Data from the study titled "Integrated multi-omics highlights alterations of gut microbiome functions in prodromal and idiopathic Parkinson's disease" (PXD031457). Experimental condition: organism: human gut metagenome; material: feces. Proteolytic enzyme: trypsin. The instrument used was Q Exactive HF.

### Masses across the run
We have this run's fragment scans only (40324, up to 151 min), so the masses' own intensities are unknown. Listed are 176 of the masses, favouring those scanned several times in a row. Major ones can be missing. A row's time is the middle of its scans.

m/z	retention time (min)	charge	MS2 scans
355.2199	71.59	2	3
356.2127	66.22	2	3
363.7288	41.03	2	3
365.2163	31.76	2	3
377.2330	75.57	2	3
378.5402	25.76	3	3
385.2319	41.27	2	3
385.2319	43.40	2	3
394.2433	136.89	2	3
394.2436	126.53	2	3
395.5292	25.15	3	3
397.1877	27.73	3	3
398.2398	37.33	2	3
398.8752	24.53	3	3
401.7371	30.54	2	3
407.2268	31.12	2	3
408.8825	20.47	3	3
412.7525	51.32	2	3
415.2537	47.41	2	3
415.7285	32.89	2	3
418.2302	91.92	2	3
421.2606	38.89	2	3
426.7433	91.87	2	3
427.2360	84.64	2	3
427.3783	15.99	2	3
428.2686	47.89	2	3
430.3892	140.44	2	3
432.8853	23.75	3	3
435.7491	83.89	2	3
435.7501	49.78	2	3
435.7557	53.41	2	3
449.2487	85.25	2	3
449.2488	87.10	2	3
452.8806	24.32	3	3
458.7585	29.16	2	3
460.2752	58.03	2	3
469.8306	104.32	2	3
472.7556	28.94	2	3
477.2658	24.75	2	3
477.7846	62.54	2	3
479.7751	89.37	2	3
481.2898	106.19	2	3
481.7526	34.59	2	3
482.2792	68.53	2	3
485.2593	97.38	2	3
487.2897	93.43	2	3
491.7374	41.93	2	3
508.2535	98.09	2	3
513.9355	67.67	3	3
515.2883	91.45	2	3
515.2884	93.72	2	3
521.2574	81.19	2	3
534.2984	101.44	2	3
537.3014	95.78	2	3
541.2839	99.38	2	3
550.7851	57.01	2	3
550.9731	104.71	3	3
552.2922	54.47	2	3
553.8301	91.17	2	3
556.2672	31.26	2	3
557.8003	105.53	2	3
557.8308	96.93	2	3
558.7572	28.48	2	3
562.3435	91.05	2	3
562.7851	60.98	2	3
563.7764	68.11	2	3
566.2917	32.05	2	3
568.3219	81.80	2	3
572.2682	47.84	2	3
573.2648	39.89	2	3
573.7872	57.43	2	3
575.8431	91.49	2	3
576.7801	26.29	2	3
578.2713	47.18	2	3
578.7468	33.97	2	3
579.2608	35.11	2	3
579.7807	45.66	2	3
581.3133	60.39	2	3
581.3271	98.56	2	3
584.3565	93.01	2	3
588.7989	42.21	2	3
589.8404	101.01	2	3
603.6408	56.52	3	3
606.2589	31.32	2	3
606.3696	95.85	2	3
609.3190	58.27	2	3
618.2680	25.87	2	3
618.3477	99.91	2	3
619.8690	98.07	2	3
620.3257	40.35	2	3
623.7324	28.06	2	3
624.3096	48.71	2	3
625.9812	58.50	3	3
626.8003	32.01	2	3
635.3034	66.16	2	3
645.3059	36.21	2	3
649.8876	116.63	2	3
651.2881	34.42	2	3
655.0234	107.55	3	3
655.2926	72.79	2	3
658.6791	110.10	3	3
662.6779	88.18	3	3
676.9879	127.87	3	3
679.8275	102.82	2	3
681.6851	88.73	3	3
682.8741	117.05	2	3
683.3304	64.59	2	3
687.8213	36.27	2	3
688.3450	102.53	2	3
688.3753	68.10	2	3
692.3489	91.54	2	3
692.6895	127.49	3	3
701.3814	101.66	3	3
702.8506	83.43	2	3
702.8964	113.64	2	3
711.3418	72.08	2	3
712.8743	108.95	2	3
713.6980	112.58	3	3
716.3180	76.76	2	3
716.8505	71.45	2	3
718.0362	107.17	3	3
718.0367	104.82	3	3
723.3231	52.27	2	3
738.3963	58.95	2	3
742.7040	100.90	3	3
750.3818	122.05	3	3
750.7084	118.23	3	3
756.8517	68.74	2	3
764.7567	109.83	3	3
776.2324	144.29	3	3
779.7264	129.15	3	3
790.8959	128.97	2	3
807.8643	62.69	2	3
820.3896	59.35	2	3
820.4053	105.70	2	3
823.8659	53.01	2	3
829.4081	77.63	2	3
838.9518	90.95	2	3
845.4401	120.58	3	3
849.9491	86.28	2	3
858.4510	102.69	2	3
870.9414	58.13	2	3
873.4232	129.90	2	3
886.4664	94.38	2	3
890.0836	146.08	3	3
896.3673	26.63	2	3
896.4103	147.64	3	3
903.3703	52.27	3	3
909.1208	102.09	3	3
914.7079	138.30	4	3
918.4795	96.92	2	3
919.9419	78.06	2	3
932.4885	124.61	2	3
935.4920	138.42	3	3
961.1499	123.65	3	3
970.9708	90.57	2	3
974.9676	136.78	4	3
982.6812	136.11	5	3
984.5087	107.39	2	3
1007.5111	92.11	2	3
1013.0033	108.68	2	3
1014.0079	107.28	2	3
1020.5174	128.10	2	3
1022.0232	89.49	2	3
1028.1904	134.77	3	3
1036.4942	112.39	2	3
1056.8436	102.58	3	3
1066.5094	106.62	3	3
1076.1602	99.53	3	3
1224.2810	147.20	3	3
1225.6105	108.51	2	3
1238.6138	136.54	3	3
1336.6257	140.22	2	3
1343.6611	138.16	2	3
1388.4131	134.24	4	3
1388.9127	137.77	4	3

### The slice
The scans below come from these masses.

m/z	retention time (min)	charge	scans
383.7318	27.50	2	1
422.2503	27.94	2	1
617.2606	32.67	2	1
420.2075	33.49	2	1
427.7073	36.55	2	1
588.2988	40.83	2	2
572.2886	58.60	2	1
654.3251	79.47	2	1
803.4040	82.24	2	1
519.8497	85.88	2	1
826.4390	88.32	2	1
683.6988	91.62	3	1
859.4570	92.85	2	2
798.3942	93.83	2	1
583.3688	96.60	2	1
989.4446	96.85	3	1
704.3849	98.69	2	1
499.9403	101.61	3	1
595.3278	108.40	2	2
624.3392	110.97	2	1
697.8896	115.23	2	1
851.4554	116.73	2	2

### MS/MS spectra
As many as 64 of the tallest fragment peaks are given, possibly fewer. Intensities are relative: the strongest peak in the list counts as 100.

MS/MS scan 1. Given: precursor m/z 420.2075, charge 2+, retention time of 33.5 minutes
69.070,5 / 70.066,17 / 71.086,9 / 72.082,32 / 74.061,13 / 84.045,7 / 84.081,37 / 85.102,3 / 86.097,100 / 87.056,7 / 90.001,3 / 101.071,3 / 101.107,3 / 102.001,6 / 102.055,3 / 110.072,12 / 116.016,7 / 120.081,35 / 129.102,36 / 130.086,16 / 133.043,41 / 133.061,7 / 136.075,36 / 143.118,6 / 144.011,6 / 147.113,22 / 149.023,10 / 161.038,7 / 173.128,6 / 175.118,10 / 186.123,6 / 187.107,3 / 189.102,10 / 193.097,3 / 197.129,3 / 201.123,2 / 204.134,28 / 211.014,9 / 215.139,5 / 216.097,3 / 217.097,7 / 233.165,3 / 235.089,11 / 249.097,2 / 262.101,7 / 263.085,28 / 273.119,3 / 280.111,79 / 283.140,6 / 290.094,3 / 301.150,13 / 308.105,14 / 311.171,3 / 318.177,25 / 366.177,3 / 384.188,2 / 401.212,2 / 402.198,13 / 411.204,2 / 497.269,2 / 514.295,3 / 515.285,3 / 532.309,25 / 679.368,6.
Top hit: C(+57.02)FITNGK - 0.95
Assigned peaks:
Imm-T 74.061
Imm-K-NH3 84.081
Imm-L/I 86.097
Imm-N 87.056
Imm-K 101.107
Imm-F 120.081
y1-H2O 129.102
y1-NH3 130.086
a1 133.043
y1 147.113
y2-H2O 186.123
y2-NH3 187.107
internal IT-H2O 197.129
y2 204.134
internal IT 215.139
internal TN 216.097
internal TNG 273.119
a2 280.111
b2-H2O 290.094
y3-NH3 301.150
b2 308.105
y3 318.177
y4-H2O 401.212
y4-NH3 402.198
parent-H2O++ 411.204
y5-H2O 514.295
y5-NH3 515.285
y5 532.309

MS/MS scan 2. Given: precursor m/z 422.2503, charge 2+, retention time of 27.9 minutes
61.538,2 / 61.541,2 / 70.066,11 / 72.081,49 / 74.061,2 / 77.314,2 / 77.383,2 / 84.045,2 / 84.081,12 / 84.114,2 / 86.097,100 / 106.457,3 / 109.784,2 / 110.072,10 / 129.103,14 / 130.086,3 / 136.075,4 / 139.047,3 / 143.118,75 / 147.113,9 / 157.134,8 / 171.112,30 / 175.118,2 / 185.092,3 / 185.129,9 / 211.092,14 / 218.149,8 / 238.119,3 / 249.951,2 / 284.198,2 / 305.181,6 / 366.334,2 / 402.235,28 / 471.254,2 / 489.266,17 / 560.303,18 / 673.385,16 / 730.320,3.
Top hit: AVIASPSAK - 0.99
Assigned peaks:
Imm-P 70.066
Imm-V 72.081
Imm-K-NH3 84.081
Imm-L/I 86.097
y1-H2O 129.103
y1-NH3 130.086
a2 143.118
y1 147.113
internal IA-CO 157.134
b2 171.112
internal SP 185.092
internal IA 185.129
y2 218.149
b3 284.198
y3 305.181
y4 402.235
y5-H2O 471.254
y5 489.266
y6 560.303
y7 673.385

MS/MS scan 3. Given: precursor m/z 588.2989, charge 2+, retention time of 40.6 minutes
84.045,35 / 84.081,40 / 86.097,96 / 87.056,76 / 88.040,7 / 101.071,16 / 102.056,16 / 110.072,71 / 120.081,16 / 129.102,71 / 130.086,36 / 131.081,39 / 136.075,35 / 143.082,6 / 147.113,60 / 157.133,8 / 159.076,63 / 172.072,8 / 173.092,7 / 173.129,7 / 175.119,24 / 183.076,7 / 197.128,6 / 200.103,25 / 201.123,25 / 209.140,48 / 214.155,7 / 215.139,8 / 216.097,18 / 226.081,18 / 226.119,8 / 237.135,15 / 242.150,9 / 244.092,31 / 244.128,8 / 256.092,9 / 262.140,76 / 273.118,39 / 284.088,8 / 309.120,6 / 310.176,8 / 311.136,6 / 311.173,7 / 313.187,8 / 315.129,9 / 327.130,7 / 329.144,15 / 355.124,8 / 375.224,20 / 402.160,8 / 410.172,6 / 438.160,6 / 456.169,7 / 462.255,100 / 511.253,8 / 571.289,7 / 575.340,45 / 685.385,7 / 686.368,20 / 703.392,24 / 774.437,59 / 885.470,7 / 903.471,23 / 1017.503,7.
Top hit: TGNEAQISIDK - 0.99
Assigned peaks:
Imm-E-H2O 84.045
Imm-K-NH3 84.081
Imm-L/I 86.097
Imm-N 87.056
Imm-D 88.040
Imm-Q 101.071
Imm-E 102.056
y1-H2O 129.102
y1-NH3 130.086
a2 131.081
y1 147.113
b2 159.076
internal GN 172.072
internal IS-CO 173.129
internal AQ 200.103
internal IS 201.123
internal QI-CO 214.155
internal NE-CO 216.097
internal NE-H2O 226.081
internal QI 242.150
internal NE 244.092
y2-H2O 244.128
b3-NH3 256.092
y2 262.140
b3 273.118
internal EAQ-H2O 311.136
internal AQI 313.187
internal NEA 315.129
internal EAQ 329.144
y3 375.224
b4 402.160
b5-NH3 456.169
y4 462.255
y5 575.340
y6-H2O 685.385
y6-NH3 686.368
y6 703.392
y7 774.437
y8-H2O 885.470
y8 903.471

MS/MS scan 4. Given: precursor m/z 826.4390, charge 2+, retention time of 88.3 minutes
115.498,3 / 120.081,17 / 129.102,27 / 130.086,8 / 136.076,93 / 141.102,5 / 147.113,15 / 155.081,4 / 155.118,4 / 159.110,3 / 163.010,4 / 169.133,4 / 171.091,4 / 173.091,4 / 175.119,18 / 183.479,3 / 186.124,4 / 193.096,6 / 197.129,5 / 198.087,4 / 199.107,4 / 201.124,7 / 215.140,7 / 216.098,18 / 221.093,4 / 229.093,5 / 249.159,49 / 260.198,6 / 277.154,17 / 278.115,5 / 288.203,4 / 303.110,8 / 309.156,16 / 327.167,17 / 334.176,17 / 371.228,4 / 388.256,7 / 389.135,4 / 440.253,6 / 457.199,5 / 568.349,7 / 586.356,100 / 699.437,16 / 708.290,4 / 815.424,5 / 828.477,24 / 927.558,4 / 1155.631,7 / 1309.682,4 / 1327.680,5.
Top hit: IYGYNNVEIPTQLK - 0.99
Assigned peaks:
y1-H2O 129.102
y1-NH3 130.086
Imm-Y 136.076
y1 147.113
internal YG-CO 193.096
internal PT 199.107
internal YG 221.093
internal NN 229.093
a2 249.159
y2 260.198
b2 277.154
internal YN 278.115
internal PTQ-H2O 309.156
internal PTQ 327.167
b3 334.176
y3-NH3 371.228
y3 388.256
internal IPTQ 440.253
internal NNVE 457.199
y5-H2O 568.349
y5 586.356
y6 699.437
b6-NH3 708.290
y7 828.477
y8 927.558
y10 1155.631

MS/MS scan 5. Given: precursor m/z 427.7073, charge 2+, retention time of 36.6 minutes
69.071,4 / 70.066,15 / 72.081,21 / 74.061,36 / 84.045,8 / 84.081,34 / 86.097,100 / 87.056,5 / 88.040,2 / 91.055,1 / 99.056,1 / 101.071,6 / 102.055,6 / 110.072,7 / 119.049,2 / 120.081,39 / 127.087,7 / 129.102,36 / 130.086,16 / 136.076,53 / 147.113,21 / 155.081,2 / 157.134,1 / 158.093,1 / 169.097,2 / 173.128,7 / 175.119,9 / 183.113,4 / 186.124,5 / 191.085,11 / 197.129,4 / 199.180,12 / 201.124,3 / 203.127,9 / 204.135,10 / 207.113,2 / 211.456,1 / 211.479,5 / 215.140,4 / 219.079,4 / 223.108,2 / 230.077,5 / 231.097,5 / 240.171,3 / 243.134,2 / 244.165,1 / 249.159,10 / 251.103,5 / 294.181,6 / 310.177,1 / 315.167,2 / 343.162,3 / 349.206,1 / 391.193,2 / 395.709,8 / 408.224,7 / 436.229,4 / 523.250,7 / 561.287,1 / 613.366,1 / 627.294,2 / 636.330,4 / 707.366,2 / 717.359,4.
Top hit: M(+15.99)AIDNFK - 0.99
Assigned peaks:
Imm-K-NH3 84.081
Imm-L/I 86.097
Imm-N 87.056
Imm-D 88.040
Imm-F 120.081
y1-H2O 129.102
y1-NH3 130.086
y1 147.113
b2-CH4SO 155.081
a2 191.085
b2 219.079
y2 294.181
internal IDN 343.162
y3-NH3 391.193
parent-CH4SO++ 395.709
y3 408.224
y4 523.250
y5 636.330
y6 707.366

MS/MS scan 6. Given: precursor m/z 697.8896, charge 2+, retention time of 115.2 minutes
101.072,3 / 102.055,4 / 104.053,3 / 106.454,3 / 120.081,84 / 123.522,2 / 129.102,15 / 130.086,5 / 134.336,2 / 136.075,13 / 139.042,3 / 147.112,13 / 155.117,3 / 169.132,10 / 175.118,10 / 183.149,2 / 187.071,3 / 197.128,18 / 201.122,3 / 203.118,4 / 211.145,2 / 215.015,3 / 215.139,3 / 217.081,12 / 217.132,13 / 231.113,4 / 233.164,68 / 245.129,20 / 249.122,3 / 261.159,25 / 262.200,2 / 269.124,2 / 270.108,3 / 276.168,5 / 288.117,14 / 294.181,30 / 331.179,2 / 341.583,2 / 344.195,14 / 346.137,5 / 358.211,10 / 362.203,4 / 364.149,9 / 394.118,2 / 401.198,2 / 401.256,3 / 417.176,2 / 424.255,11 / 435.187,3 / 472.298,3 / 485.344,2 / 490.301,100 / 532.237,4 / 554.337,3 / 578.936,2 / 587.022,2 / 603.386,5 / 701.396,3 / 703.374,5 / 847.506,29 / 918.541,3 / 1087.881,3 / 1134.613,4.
Top hit: LFTDAPFIPVFK - 0.99
Assigned peaks:
Imm-F 120.081
y1-H2O 129.102
y1-NH3 130.086
y1 147.112
internal PV-CO 169.132
internal IP-CO 183.149
internal DA 187.071
internal PV 197.128
internal IP 211.145
internal TD 217.081
internal PF-CO 217.132
internal FT-H2O 231.113
a2 233.164
internal PF 245.129
internal FT 249.122
b2 261.159
internal TDA-H2O 270.108
y2-H2O 276.168
internal TDA 288.117
y2 294.181
b3-H2O 344.195
internal FTD-H2O 346.137
internal PFI 358.211
b3 362.203
internal FTD 364.149
y7++ 424.255
internal FTDA 435.187
y4-H2O 472.298
y4 490.301
internal PFIPV 554.337
y5 603.386
internal PFIPVF 701.396
y7 847.506
y8 918.541
y10 1134.613

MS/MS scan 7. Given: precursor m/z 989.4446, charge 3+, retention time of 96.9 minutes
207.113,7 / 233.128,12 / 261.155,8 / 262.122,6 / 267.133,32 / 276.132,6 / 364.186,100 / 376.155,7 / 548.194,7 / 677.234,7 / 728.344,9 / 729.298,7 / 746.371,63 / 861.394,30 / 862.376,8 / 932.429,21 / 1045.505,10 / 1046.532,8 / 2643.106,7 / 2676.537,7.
Top hit: QFIQDNYTPYDGDESFLADPTDATNK with an M+1 precursor - 0.60; else something else - 0.40
Assigned peaks:
y2 261.155
b2 276.132
internal PYD 376.155
internal PYDGD 548.194
internal PYDGDE 677.234
b6-H2O 728.344
y8 861.394
y9 932.429
y10 1045.505

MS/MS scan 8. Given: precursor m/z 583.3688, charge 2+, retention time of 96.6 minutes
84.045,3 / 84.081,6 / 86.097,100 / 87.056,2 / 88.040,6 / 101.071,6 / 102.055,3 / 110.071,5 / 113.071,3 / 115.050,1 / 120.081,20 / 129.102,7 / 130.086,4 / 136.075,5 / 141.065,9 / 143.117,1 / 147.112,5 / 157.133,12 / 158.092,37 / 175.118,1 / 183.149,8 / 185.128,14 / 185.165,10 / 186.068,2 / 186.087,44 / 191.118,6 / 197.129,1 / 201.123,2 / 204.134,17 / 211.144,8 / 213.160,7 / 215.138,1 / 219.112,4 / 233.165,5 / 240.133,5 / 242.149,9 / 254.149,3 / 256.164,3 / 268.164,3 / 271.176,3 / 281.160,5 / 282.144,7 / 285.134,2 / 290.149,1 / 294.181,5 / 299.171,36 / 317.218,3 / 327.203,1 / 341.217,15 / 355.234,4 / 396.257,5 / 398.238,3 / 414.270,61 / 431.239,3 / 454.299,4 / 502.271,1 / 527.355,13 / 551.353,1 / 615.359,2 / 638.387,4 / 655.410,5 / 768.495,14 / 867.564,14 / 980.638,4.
Top hit: NAIVLQLPIGK - 0.99
Assigned peaks:
Imm-Q-NH3 84.045
Imm-K-NH3 84.081
Imm-L/I 86.097
a1 87.056
Imm-Q 101.071
y1-H2O 129.102
y1-NH3 130.086
y1 147.112
internal AI-CO 157.133
a2 158.092
internal LP-CO 183.149
internal AI 185.128
internal IV-CO 185.165
b2 186.087
y2 204.134
internal LP 211.144
internal IV 213.160
internal LQ 242.149
internal PIG 268.164
a3 271.176
b3-H2O 281.160
b3-NH3 282.144
b3 299.171
y3 317.218
internal VLQ 341.217
internal LQL 355.234
y4-H2O 396.257
b4 398.238
y4 414.270
internal IVLQ 454.299
y5 527.355
y6-NH3 638.387
y6 655.410
y7 768.495
y8 867.564

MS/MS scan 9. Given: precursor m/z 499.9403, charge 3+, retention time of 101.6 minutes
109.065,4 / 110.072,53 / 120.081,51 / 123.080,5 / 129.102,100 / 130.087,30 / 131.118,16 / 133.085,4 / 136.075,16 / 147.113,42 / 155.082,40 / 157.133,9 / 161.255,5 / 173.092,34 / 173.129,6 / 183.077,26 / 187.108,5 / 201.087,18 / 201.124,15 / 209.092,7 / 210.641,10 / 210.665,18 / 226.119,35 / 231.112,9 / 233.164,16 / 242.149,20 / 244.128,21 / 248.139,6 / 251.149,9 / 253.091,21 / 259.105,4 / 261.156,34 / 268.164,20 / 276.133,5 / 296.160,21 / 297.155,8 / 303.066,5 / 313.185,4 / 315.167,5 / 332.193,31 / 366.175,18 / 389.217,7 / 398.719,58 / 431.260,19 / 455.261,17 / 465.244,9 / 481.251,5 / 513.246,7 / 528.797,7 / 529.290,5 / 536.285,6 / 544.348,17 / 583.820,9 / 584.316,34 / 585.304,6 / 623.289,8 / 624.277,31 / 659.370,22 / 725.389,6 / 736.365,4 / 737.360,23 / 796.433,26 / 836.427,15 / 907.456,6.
Top hit: EAIQFLHDLVANK - 0.99
Assigned peaks:
Imm-H 110.072
Imm-F 120.081
y1-H2O 129.102
y1-NH3 130.087
y1 147.113
a2 173.092
b2-H2O 183.077
b2 201.087
internal IQ 242.149
y2-NH3 244.128
internal QF-CO 248.139
internal LH 251.149
internal HD 253.091
y2 261.156
internal QF 276.133
b3-H2O 296.160
internal AIQ 313.185
y3-NH3 315.167
y3 332.193
internal LHD 366.175
internal IQF 389.217
y7++ 398.719
y4 431.260
y8++ 455.261
internal HDLV 465.244
internal FLHD 513.246
y9++ 528.797
y9++ isotope 529.290
y5 544.348
b10++ 583.820
y10-NH3++ 584.316
y6 659.370
y7 796.433

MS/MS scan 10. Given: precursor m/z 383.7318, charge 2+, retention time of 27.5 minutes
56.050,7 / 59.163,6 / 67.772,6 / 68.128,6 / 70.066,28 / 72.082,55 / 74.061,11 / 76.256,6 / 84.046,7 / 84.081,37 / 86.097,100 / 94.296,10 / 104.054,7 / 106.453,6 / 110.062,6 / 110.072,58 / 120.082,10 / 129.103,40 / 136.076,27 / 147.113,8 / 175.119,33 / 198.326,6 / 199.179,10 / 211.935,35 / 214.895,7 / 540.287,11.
Top hit: unknown

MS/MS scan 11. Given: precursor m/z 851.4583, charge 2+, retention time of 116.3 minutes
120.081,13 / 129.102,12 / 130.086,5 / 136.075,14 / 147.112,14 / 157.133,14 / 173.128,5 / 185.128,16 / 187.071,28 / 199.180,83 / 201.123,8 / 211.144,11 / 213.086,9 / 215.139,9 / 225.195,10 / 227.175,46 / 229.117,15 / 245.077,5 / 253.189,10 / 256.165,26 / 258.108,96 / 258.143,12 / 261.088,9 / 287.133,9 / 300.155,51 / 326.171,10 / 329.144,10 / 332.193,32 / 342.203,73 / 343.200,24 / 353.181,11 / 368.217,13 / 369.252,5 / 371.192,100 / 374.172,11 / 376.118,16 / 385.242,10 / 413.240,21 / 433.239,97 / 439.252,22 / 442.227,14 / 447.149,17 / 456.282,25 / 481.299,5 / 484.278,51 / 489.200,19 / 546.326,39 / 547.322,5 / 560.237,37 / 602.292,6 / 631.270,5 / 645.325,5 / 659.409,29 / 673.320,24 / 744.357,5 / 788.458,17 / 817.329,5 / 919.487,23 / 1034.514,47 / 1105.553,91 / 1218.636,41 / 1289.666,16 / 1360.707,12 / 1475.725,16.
Top hit: LLDAAIADMELITGQK - 0.99
Assigned peaks:
y1-H2O 129.102
y1-NH3 130.086
y1 147.112
internal AI-CO 157.133
internal AI 185.128
internal DA 187.071
a2 199.180
internal LD-CO 201.123
internal IT 215.139
b2 227.175
internal LD 229.117
internal AAI 256.165
internal DAA 258.108
y2-NH3 258.143
internal ME 261.088
internal TGQ 287.133
internal LDA 300.155
y3 332.193
b3 342.203
b3 isotope 343.200
internal LDAA 371.192
internal MEL 374.172
internal DME 376.118
a4 385.242
b4 413.240
y4 433.239
internal ADME 447.149
a5 456.282
b5 484.278
internal DMEL 489.200
y5 546.326
y5 isotope 547.322
y6 659.409
y7 788.458
y8 919.487
y9 1034.514
y10 1105.553
y11 1218.636
y12 1289.666
y13 1360.707
y14 1475.725

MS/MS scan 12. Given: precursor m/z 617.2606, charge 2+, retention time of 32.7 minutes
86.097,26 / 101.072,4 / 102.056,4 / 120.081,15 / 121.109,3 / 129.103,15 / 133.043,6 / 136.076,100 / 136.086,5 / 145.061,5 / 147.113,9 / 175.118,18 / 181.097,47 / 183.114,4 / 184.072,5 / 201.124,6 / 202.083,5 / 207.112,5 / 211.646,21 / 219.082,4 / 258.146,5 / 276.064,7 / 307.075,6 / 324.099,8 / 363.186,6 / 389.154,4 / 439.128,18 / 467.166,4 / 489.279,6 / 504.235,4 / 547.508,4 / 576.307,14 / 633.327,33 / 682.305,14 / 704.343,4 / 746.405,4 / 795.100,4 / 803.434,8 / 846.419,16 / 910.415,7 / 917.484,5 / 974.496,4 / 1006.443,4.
Top hit: YC(+57.02)DIAM(+15.99)TSEK - 0.99
Assigned peaks:
Imm-L/I 86.097
Imm-E 102.056
y1-H2O 129.103
Imm-C(cam) 133.043
Imm-Y 136.076
y1 147.113
y2-H2O 258.146
b2 324.099
y3 363.186
internal C(+57.02)DI 389.154
b3 439.128
y6 682.305
y8-CH4SO 846.419
y8 910.415
y9-CH4SO 1006.443

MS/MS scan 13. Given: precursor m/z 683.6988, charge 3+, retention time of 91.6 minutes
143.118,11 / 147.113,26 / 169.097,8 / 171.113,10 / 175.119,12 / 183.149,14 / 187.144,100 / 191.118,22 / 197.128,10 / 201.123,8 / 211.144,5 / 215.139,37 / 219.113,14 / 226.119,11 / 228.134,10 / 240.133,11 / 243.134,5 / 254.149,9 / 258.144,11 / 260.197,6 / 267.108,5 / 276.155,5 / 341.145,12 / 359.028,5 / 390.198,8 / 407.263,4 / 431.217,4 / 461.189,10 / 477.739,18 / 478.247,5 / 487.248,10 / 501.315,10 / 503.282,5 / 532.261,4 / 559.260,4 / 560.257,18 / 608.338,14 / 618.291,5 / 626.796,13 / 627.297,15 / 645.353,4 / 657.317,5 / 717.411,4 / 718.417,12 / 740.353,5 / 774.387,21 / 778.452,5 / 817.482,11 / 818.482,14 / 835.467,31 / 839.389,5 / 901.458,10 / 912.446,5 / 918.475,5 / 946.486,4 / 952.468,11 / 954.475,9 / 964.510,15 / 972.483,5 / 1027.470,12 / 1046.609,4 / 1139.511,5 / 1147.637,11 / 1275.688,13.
Top hit: TIVGHHEPTLEGGLSNFIK - 0.50; else TIVGHHEPTIEGGLSNFIK - 0.50
Assigned peaks (top candidate):
internal GL-CO 143.118
y1 147.113
internal GL 171.113
a2 187.144
b2-H2O 197.128
internal LS 201.123
b2 215.139
internal GGL 228.134
internal GLS-H2O 240.133
internal LE 243.134
internal GLS 258.144
y2 260.197
internal HE 267.108
y3 407.263
internal VGHH 431.217
internal GHHE 461.189
b9-H2O++ 477.739
b9-H2O++ isotope 478.247
y5 608.338
b6 645.353
b7 774.387
y7 778.452
y8 835.467
y9-H2O 946.486
b9-H2O 954.475
y9 964.510
b9 972.483
y12 1275.688

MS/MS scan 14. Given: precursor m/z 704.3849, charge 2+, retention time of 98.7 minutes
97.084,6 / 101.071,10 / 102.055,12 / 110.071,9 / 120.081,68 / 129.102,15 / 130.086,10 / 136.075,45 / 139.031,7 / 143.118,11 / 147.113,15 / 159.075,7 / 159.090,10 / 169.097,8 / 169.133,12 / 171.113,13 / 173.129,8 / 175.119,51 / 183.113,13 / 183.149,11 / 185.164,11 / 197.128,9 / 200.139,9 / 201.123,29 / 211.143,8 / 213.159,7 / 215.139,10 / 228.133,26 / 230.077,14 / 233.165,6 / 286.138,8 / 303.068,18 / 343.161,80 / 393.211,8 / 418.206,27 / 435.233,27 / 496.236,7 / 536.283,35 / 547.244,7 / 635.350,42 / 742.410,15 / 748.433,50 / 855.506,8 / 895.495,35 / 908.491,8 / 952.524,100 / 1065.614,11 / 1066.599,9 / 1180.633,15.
Top hit: INDLGFIVTPYR - 0.99
Assigned peaks:
Imm-F 120.081
Imm-Y 136.075
internal LG-CO 143.118
internal LG 171.113
internal VT-CO 173.129
y1 175.119
internal VT-H2O 183.113
internal IV-CO 185.164
a2 200.139
internal VT 201.123
internal IV 213.159
b2 228.133
internal ND 230.077
internal DLG 286.138
b3 343.161
y3-NH3 418.206
y3 435.233
b5-NH3 496.236
y4 536.283
y5 635.350
y6 748.433
y7 895.495
y8 952.524
y9 1065.614
y10 1180.633

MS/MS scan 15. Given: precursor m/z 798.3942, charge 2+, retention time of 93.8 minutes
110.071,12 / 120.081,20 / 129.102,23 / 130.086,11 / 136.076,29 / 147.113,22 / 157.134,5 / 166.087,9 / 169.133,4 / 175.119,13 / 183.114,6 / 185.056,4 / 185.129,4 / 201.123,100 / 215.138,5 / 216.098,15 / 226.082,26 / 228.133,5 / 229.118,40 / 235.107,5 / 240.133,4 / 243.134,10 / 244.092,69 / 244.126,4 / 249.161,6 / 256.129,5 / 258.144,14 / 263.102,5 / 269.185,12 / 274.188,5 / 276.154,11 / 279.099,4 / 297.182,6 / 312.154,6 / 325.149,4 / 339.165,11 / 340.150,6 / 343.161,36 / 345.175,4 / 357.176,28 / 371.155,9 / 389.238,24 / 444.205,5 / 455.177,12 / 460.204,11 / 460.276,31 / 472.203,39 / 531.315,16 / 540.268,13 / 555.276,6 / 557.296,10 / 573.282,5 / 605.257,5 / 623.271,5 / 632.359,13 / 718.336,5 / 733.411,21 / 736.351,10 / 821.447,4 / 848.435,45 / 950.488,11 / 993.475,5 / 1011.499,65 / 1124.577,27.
Top hit: DLNELYDTTAALEK - 0.99
Assigned peaks:
y1-H2O 129.102
y1-NH3 130.086
Imm-Y 136.076
y1 147.113
internal AL-CO 157.134
internal AL 185.129
a2 201.123
internal EL-CO 215.138
internal NE-CO 216.098
internal NE-H2O 226.082
internal LN 228.133
b2 229.118
internal EL 243.134
internal NE 244.092
internal TAA 244.126
y2-H2O 258.144
y2 276.154
internal YD 279.099
b3-H2O 325.149
internal LNE-H2O 339.165
b3 343.161
internal TTAA 345.175
internal LNE 357.176
y3 389.238
a4 444.205
b4-NH3 455.177
y4 460.276
b4 472.203
y5 531.315
y6 632.359
y7 733.411
y8 848.435
y9-H2O 993.475
y9 1011.499
y10 1124.577

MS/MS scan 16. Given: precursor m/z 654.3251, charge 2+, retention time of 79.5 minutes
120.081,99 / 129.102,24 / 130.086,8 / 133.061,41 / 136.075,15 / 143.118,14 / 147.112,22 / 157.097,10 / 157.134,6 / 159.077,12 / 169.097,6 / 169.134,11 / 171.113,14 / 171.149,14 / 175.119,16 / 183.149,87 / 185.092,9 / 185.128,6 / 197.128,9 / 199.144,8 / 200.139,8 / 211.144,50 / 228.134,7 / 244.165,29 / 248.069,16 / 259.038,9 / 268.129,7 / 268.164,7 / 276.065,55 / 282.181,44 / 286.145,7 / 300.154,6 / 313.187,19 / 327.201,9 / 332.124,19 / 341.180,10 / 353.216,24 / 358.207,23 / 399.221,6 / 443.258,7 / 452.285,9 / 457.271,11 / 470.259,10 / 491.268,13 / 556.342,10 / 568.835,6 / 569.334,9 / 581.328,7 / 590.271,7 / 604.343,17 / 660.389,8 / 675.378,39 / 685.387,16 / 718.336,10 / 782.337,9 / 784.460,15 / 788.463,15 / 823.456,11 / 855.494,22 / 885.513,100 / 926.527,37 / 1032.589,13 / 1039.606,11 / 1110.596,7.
Top hit: DC(+57.02)FPIALSTQR - 0.99
Assigned peaks:
Imm-F 120.081
y1 175.119
a2 248.069
b2 276.065
internal PIA 282.181
internal FPI 358.207
y8++ 443.258
y5 604.343
y6 675.378
y7 788.463
y8 885.513
y9 1032.589

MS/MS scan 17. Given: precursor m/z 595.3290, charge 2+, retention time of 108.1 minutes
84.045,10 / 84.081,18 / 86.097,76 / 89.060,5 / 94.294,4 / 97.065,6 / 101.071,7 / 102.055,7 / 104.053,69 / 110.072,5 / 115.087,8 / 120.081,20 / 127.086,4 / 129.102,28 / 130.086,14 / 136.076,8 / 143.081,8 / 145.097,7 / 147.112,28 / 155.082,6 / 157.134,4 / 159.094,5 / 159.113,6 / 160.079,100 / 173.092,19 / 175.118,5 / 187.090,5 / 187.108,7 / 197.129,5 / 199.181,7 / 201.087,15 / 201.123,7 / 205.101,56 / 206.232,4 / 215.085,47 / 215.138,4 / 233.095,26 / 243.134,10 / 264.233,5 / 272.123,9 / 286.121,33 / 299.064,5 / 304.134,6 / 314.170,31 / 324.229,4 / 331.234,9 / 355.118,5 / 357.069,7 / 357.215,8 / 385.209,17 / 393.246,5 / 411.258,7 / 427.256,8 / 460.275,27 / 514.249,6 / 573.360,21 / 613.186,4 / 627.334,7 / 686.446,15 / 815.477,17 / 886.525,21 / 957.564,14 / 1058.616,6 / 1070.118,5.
Top hit: MTAAEIIEAIK - 0.99
Assigned peaks:
Imm-E-H2O 84.045
Imm-K-NH3 84.081
Imm-L/I 86.097
Imm-E 102.055
Imm-M 104.053
internal AA-CO 115.087
y1-H2O 129.102
y1-NH3 130.086
internal AA 143.081
internal TA-CO 145.097
y1 147.112
internal TA-H2O 155.082
internal TA 173.092
internal AE 201.087
a2 205.101
b2-H2O 215.085
internal EI-CO 215.138
b2 233.095
internal EI 243.134
internal AAE 272.123
b3-H2O 286.121
b3 304.134
internal AEI 314.170
y3 331.234
internal AAEI 385.209
internal AEII 427.256
y4 460.275
y5 573.360
y6 686.446
y7 815.477
y8 886.525
y9 957.564
y10 1058.616

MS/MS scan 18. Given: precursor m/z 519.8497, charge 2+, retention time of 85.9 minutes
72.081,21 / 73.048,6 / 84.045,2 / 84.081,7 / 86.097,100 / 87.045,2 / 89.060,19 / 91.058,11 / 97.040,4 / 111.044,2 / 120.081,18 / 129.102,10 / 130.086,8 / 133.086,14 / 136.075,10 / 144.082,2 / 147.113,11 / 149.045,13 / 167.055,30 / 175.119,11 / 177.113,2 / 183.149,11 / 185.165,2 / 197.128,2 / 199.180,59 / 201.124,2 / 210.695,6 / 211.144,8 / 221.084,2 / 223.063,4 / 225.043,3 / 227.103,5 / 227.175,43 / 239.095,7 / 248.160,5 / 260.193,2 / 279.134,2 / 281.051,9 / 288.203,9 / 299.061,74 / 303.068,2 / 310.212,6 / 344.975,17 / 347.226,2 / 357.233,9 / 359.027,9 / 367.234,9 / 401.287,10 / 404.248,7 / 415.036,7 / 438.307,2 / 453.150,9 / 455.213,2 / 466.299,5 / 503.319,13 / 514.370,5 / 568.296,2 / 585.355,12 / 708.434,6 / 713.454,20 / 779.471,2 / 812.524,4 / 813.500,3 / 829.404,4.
Top hit: IIVPIVGVTK - 0.99
Assigned peaks:
Imm-V 72.081
Imm-K-NH3 84.081
Imm-L/I 86.097
y1-H2O 129.102
y1-NH3 130.086
y1 147.113
internal PI-CO 183.149
internal VP 197.128
a2 199.180
internal VT 201.124
internal PI 211.144
b2 227.175
y2 248.160
internal IVP 310.212
y3 347.226
y7++ 357.233
internal PIVG 367.234
y4 404.248
internal PIVGV 466.299
y5 503.319
y7 713.454
y8 812.524

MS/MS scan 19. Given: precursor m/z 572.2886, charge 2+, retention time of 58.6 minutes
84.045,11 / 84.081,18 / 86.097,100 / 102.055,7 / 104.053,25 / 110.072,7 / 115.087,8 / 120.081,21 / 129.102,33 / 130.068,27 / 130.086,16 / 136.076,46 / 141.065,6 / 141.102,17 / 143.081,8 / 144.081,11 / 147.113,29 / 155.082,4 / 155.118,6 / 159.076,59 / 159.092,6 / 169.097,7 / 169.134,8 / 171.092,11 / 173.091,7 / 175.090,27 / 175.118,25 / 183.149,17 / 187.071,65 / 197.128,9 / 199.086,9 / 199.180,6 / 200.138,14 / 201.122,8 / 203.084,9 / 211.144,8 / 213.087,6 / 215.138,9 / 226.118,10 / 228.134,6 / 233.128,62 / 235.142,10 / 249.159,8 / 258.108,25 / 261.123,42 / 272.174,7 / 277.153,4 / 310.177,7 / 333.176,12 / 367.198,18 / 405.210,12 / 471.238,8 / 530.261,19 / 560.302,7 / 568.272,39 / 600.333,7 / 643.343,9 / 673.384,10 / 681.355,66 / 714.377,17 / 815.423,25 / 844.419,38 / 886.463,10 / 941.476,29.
Top hit: DAAATALYGYK - 0.99
Assigned peaks:
Imm-K-NH3 84.081
Imm-L/I 86.097
y1-H2O 129.102
y1-NH3 130.086
Imm-Y 136.076
y1 147.113
a2 159.076
b2 187.071
b3 258.108
y2 310.177
y3 367.198
internal ALYG 405.210
y4 530.261
y5 643.343
y6 714.377
y7 815.423
y8 886.463

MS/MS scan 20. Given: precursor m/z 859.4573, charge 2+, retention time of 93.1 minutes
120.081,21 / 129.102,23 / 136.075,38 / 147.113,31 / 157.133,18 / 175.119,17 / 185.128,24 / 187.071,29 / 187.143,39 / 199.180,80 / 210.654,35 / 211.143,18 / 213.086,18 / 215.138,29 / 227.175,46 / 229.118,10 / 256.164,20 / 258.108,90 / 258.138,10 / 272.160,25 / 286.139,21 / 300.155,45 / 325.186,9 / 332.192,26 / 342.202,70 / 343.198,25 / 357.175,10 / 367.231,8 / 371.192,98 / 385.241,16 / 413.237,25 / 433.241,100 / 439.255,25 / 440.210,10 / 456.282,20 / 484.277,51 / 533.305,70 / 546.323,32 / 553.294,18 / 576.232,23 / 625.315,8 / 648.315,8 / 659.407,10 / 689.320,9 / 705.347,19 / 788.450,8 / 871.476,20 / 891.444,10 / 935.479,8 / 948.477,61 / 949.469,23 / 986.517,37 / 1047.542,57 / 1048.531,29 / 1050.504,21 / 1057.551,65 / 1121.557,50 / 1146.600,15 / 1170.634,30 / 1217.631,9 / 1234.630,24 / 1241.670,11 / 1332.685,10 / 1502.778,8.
Relative to scan 11, the neutral mass is about 16.00 Da heavier. Shared peaks include scan 11's b4, b5, y1, y3, y4, y5, y6 and y7. Moved by the same mass: that scan's y8 to 935.479, y9 to 1050.504, y10 to 1121.557, y11 to 1234.630.
Top hit: LLDAAIADM(+15.99)ELITGQK - 0.99
Assigned peaks:
y1-H2O 129.102
y1 147.113
a2 199.180
b2 227.175
internal AAI 256.164
internal DAA 258.108
y2-NH3 258.138
internal ITG 272.160
internal LDA 300.155
y3 332.192
b3 342.202
internal LDAA 371.192
a4 385.241
b4 413.237
y4 433.241
a5 456.282
b5 484.277
y5 546.323
y6 659.407
y7 788.450
y8-CH4SO 871.476
y8 935.479
y9-CH4SO 986.517
y9 1050.504
y10-CH4SO 1057.551
y10 1121.557
y11-CH4SO 1170.634
y11 1234.630
y12-CH4SO 1241.670

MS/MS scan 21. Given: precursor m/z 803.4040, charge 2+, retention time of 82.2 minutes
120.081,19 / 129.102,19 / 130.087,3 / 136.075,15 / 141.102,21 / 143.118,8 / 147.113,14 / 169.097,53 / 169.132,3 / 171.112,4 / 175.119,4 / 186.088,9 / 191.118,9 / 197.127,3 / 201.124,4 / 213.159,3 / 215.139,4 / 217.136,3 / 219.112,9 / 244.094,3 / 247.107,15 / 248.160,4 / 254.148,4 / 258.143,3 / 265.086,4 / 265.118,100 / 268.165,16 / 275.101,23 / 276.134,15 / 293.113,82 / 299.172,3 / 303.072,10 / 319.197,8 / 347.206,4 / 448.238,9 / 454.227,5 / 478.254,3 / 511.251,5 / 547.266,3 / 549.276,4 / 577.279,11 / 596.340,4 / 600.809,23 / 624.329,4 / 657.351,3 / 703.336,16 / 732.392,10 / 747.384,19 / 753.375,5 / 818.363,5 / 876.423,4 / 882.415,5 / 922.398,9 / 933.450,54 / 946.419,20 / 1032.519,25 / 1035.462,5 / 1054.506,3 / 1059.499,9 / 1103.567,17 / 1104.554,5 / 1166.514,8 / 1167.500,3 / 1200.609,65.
Top hit: EYIPAVGEGIEEATK - 0.99
Assigned peaks:
y1-H2O 129.102
y1-NH3 130.087
Imm-Y 136.075
internal PA-CO 141.102
internal AV-CO 143.118
y1 147.113
internal PA 169.097
internal AV 171.112
internal GEG 244.094
y2 248.160
a2 265.118
internal PAV 268.165
b2-H2O 275.101
b2 293.113
y3 319.197
y4 448.238
internal PAVGE 454.227
internal PAVGEG 511.251
y5 577.279
y12++ 600.809
y13++ 657.351
y7 747.384
y8 876.423
y9 933.450
y10 1032.519
y11 1103.567
y11 isotope 1104.554
y12 1200.609

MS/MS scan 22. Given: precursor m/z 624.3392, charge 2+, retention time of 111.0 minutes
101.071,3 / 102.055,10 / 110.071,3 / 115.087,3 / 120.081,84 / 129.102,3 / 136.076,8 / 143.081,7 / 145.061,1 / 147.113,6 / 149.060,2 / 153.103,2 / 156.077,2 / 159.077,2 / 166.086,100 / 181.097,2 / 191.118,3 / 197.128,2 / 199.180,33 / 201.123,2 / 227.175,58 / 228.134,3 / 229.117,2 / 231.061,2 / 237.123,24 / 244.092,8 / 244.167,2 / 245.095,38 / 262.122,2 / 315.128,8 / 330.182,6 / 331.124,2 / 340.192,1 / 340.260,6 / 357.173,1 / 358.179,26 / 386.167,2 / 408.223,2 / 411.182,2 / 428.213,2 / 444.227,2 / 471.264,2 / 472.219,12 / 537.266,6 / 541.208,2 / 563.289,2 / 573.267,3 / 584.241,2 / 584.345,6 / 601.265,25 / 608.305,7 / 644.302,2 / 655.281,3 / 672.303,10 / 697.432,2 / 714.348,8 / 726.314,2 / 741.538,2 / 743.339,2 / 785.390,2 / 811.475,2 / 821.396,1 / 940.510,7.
Top hit: ILIPM(+15.99)INEAAF - 0.90; else ILIP(+15.99)MINEAAF - 0.05
Assigned peaks (top candidate):
Imm-E 102.055
internal AA-CO 115.087
Imm-F 120.081
internal AA 143.081
y1 166.086
a2 199.180
b2 227.175
internal IN 228.134
y2 237.123
internal NE 244.092
internal PM(+15.99) 245.095
internal NEA 315.128
b3 340.260
internal INE 357.173
internal IPM(+15.99) 358.179
internal NEAA 386.167
internal INEA 428.213
internal LIPM(+15.99) 471.264
internal PM(+15.99)IN 472.219
b5 584.345
internal PM(+15.99)INE 601.265
internal PM(+15.99)INEA 672.303
b6 697.432
b7 811.475
b8 940.510

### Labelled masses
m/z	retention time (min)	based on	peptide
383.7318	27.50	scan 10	unlabelled
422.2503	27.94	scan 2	AVIASPSAK
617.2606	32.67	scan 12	YC(+57.02)DIAM(+15.99)TSEK
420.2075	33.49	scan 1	C(+57.02)FITNGK
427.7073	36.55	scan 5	M(+15.99)AIDNFK
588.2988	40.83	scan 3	TGNEAQISIDK
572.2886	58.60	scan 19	DAAATALYGYK
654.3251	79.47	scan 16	DC(+57.02)FPIALSTQR
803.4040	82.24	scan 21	EYIPAVGEGIEEATK
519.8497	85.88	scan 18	IIVPIVGVTK
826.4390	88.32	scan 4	IYGYNNVEIPTQLK
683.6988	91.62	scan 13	TIVGHHEPTLEGGLSNFIK (I or L uncertain)
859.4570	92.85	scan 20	LLDAAIADM(+15.99)ELITGQK
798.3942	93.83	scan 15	DLNELYDTTAALEK
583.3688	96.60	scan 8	NAIVLQLPIGK
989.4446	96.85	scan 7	QFIQDNYTPYDGDESFLADPTDATNK with an M+1 precursor (uncertain)
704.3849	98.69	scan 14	INDLGFIVTPYR
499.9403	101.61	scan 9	EAIQFLHDLVANK
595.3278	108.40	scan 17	MTAAEIIEAIK
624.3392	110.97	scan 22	ILIPM(+15.99)INEAAF (site uncertain)
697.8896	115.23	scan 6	LFTDAPFIPVFK
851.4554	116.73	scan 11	LLDAAIADMELITGQK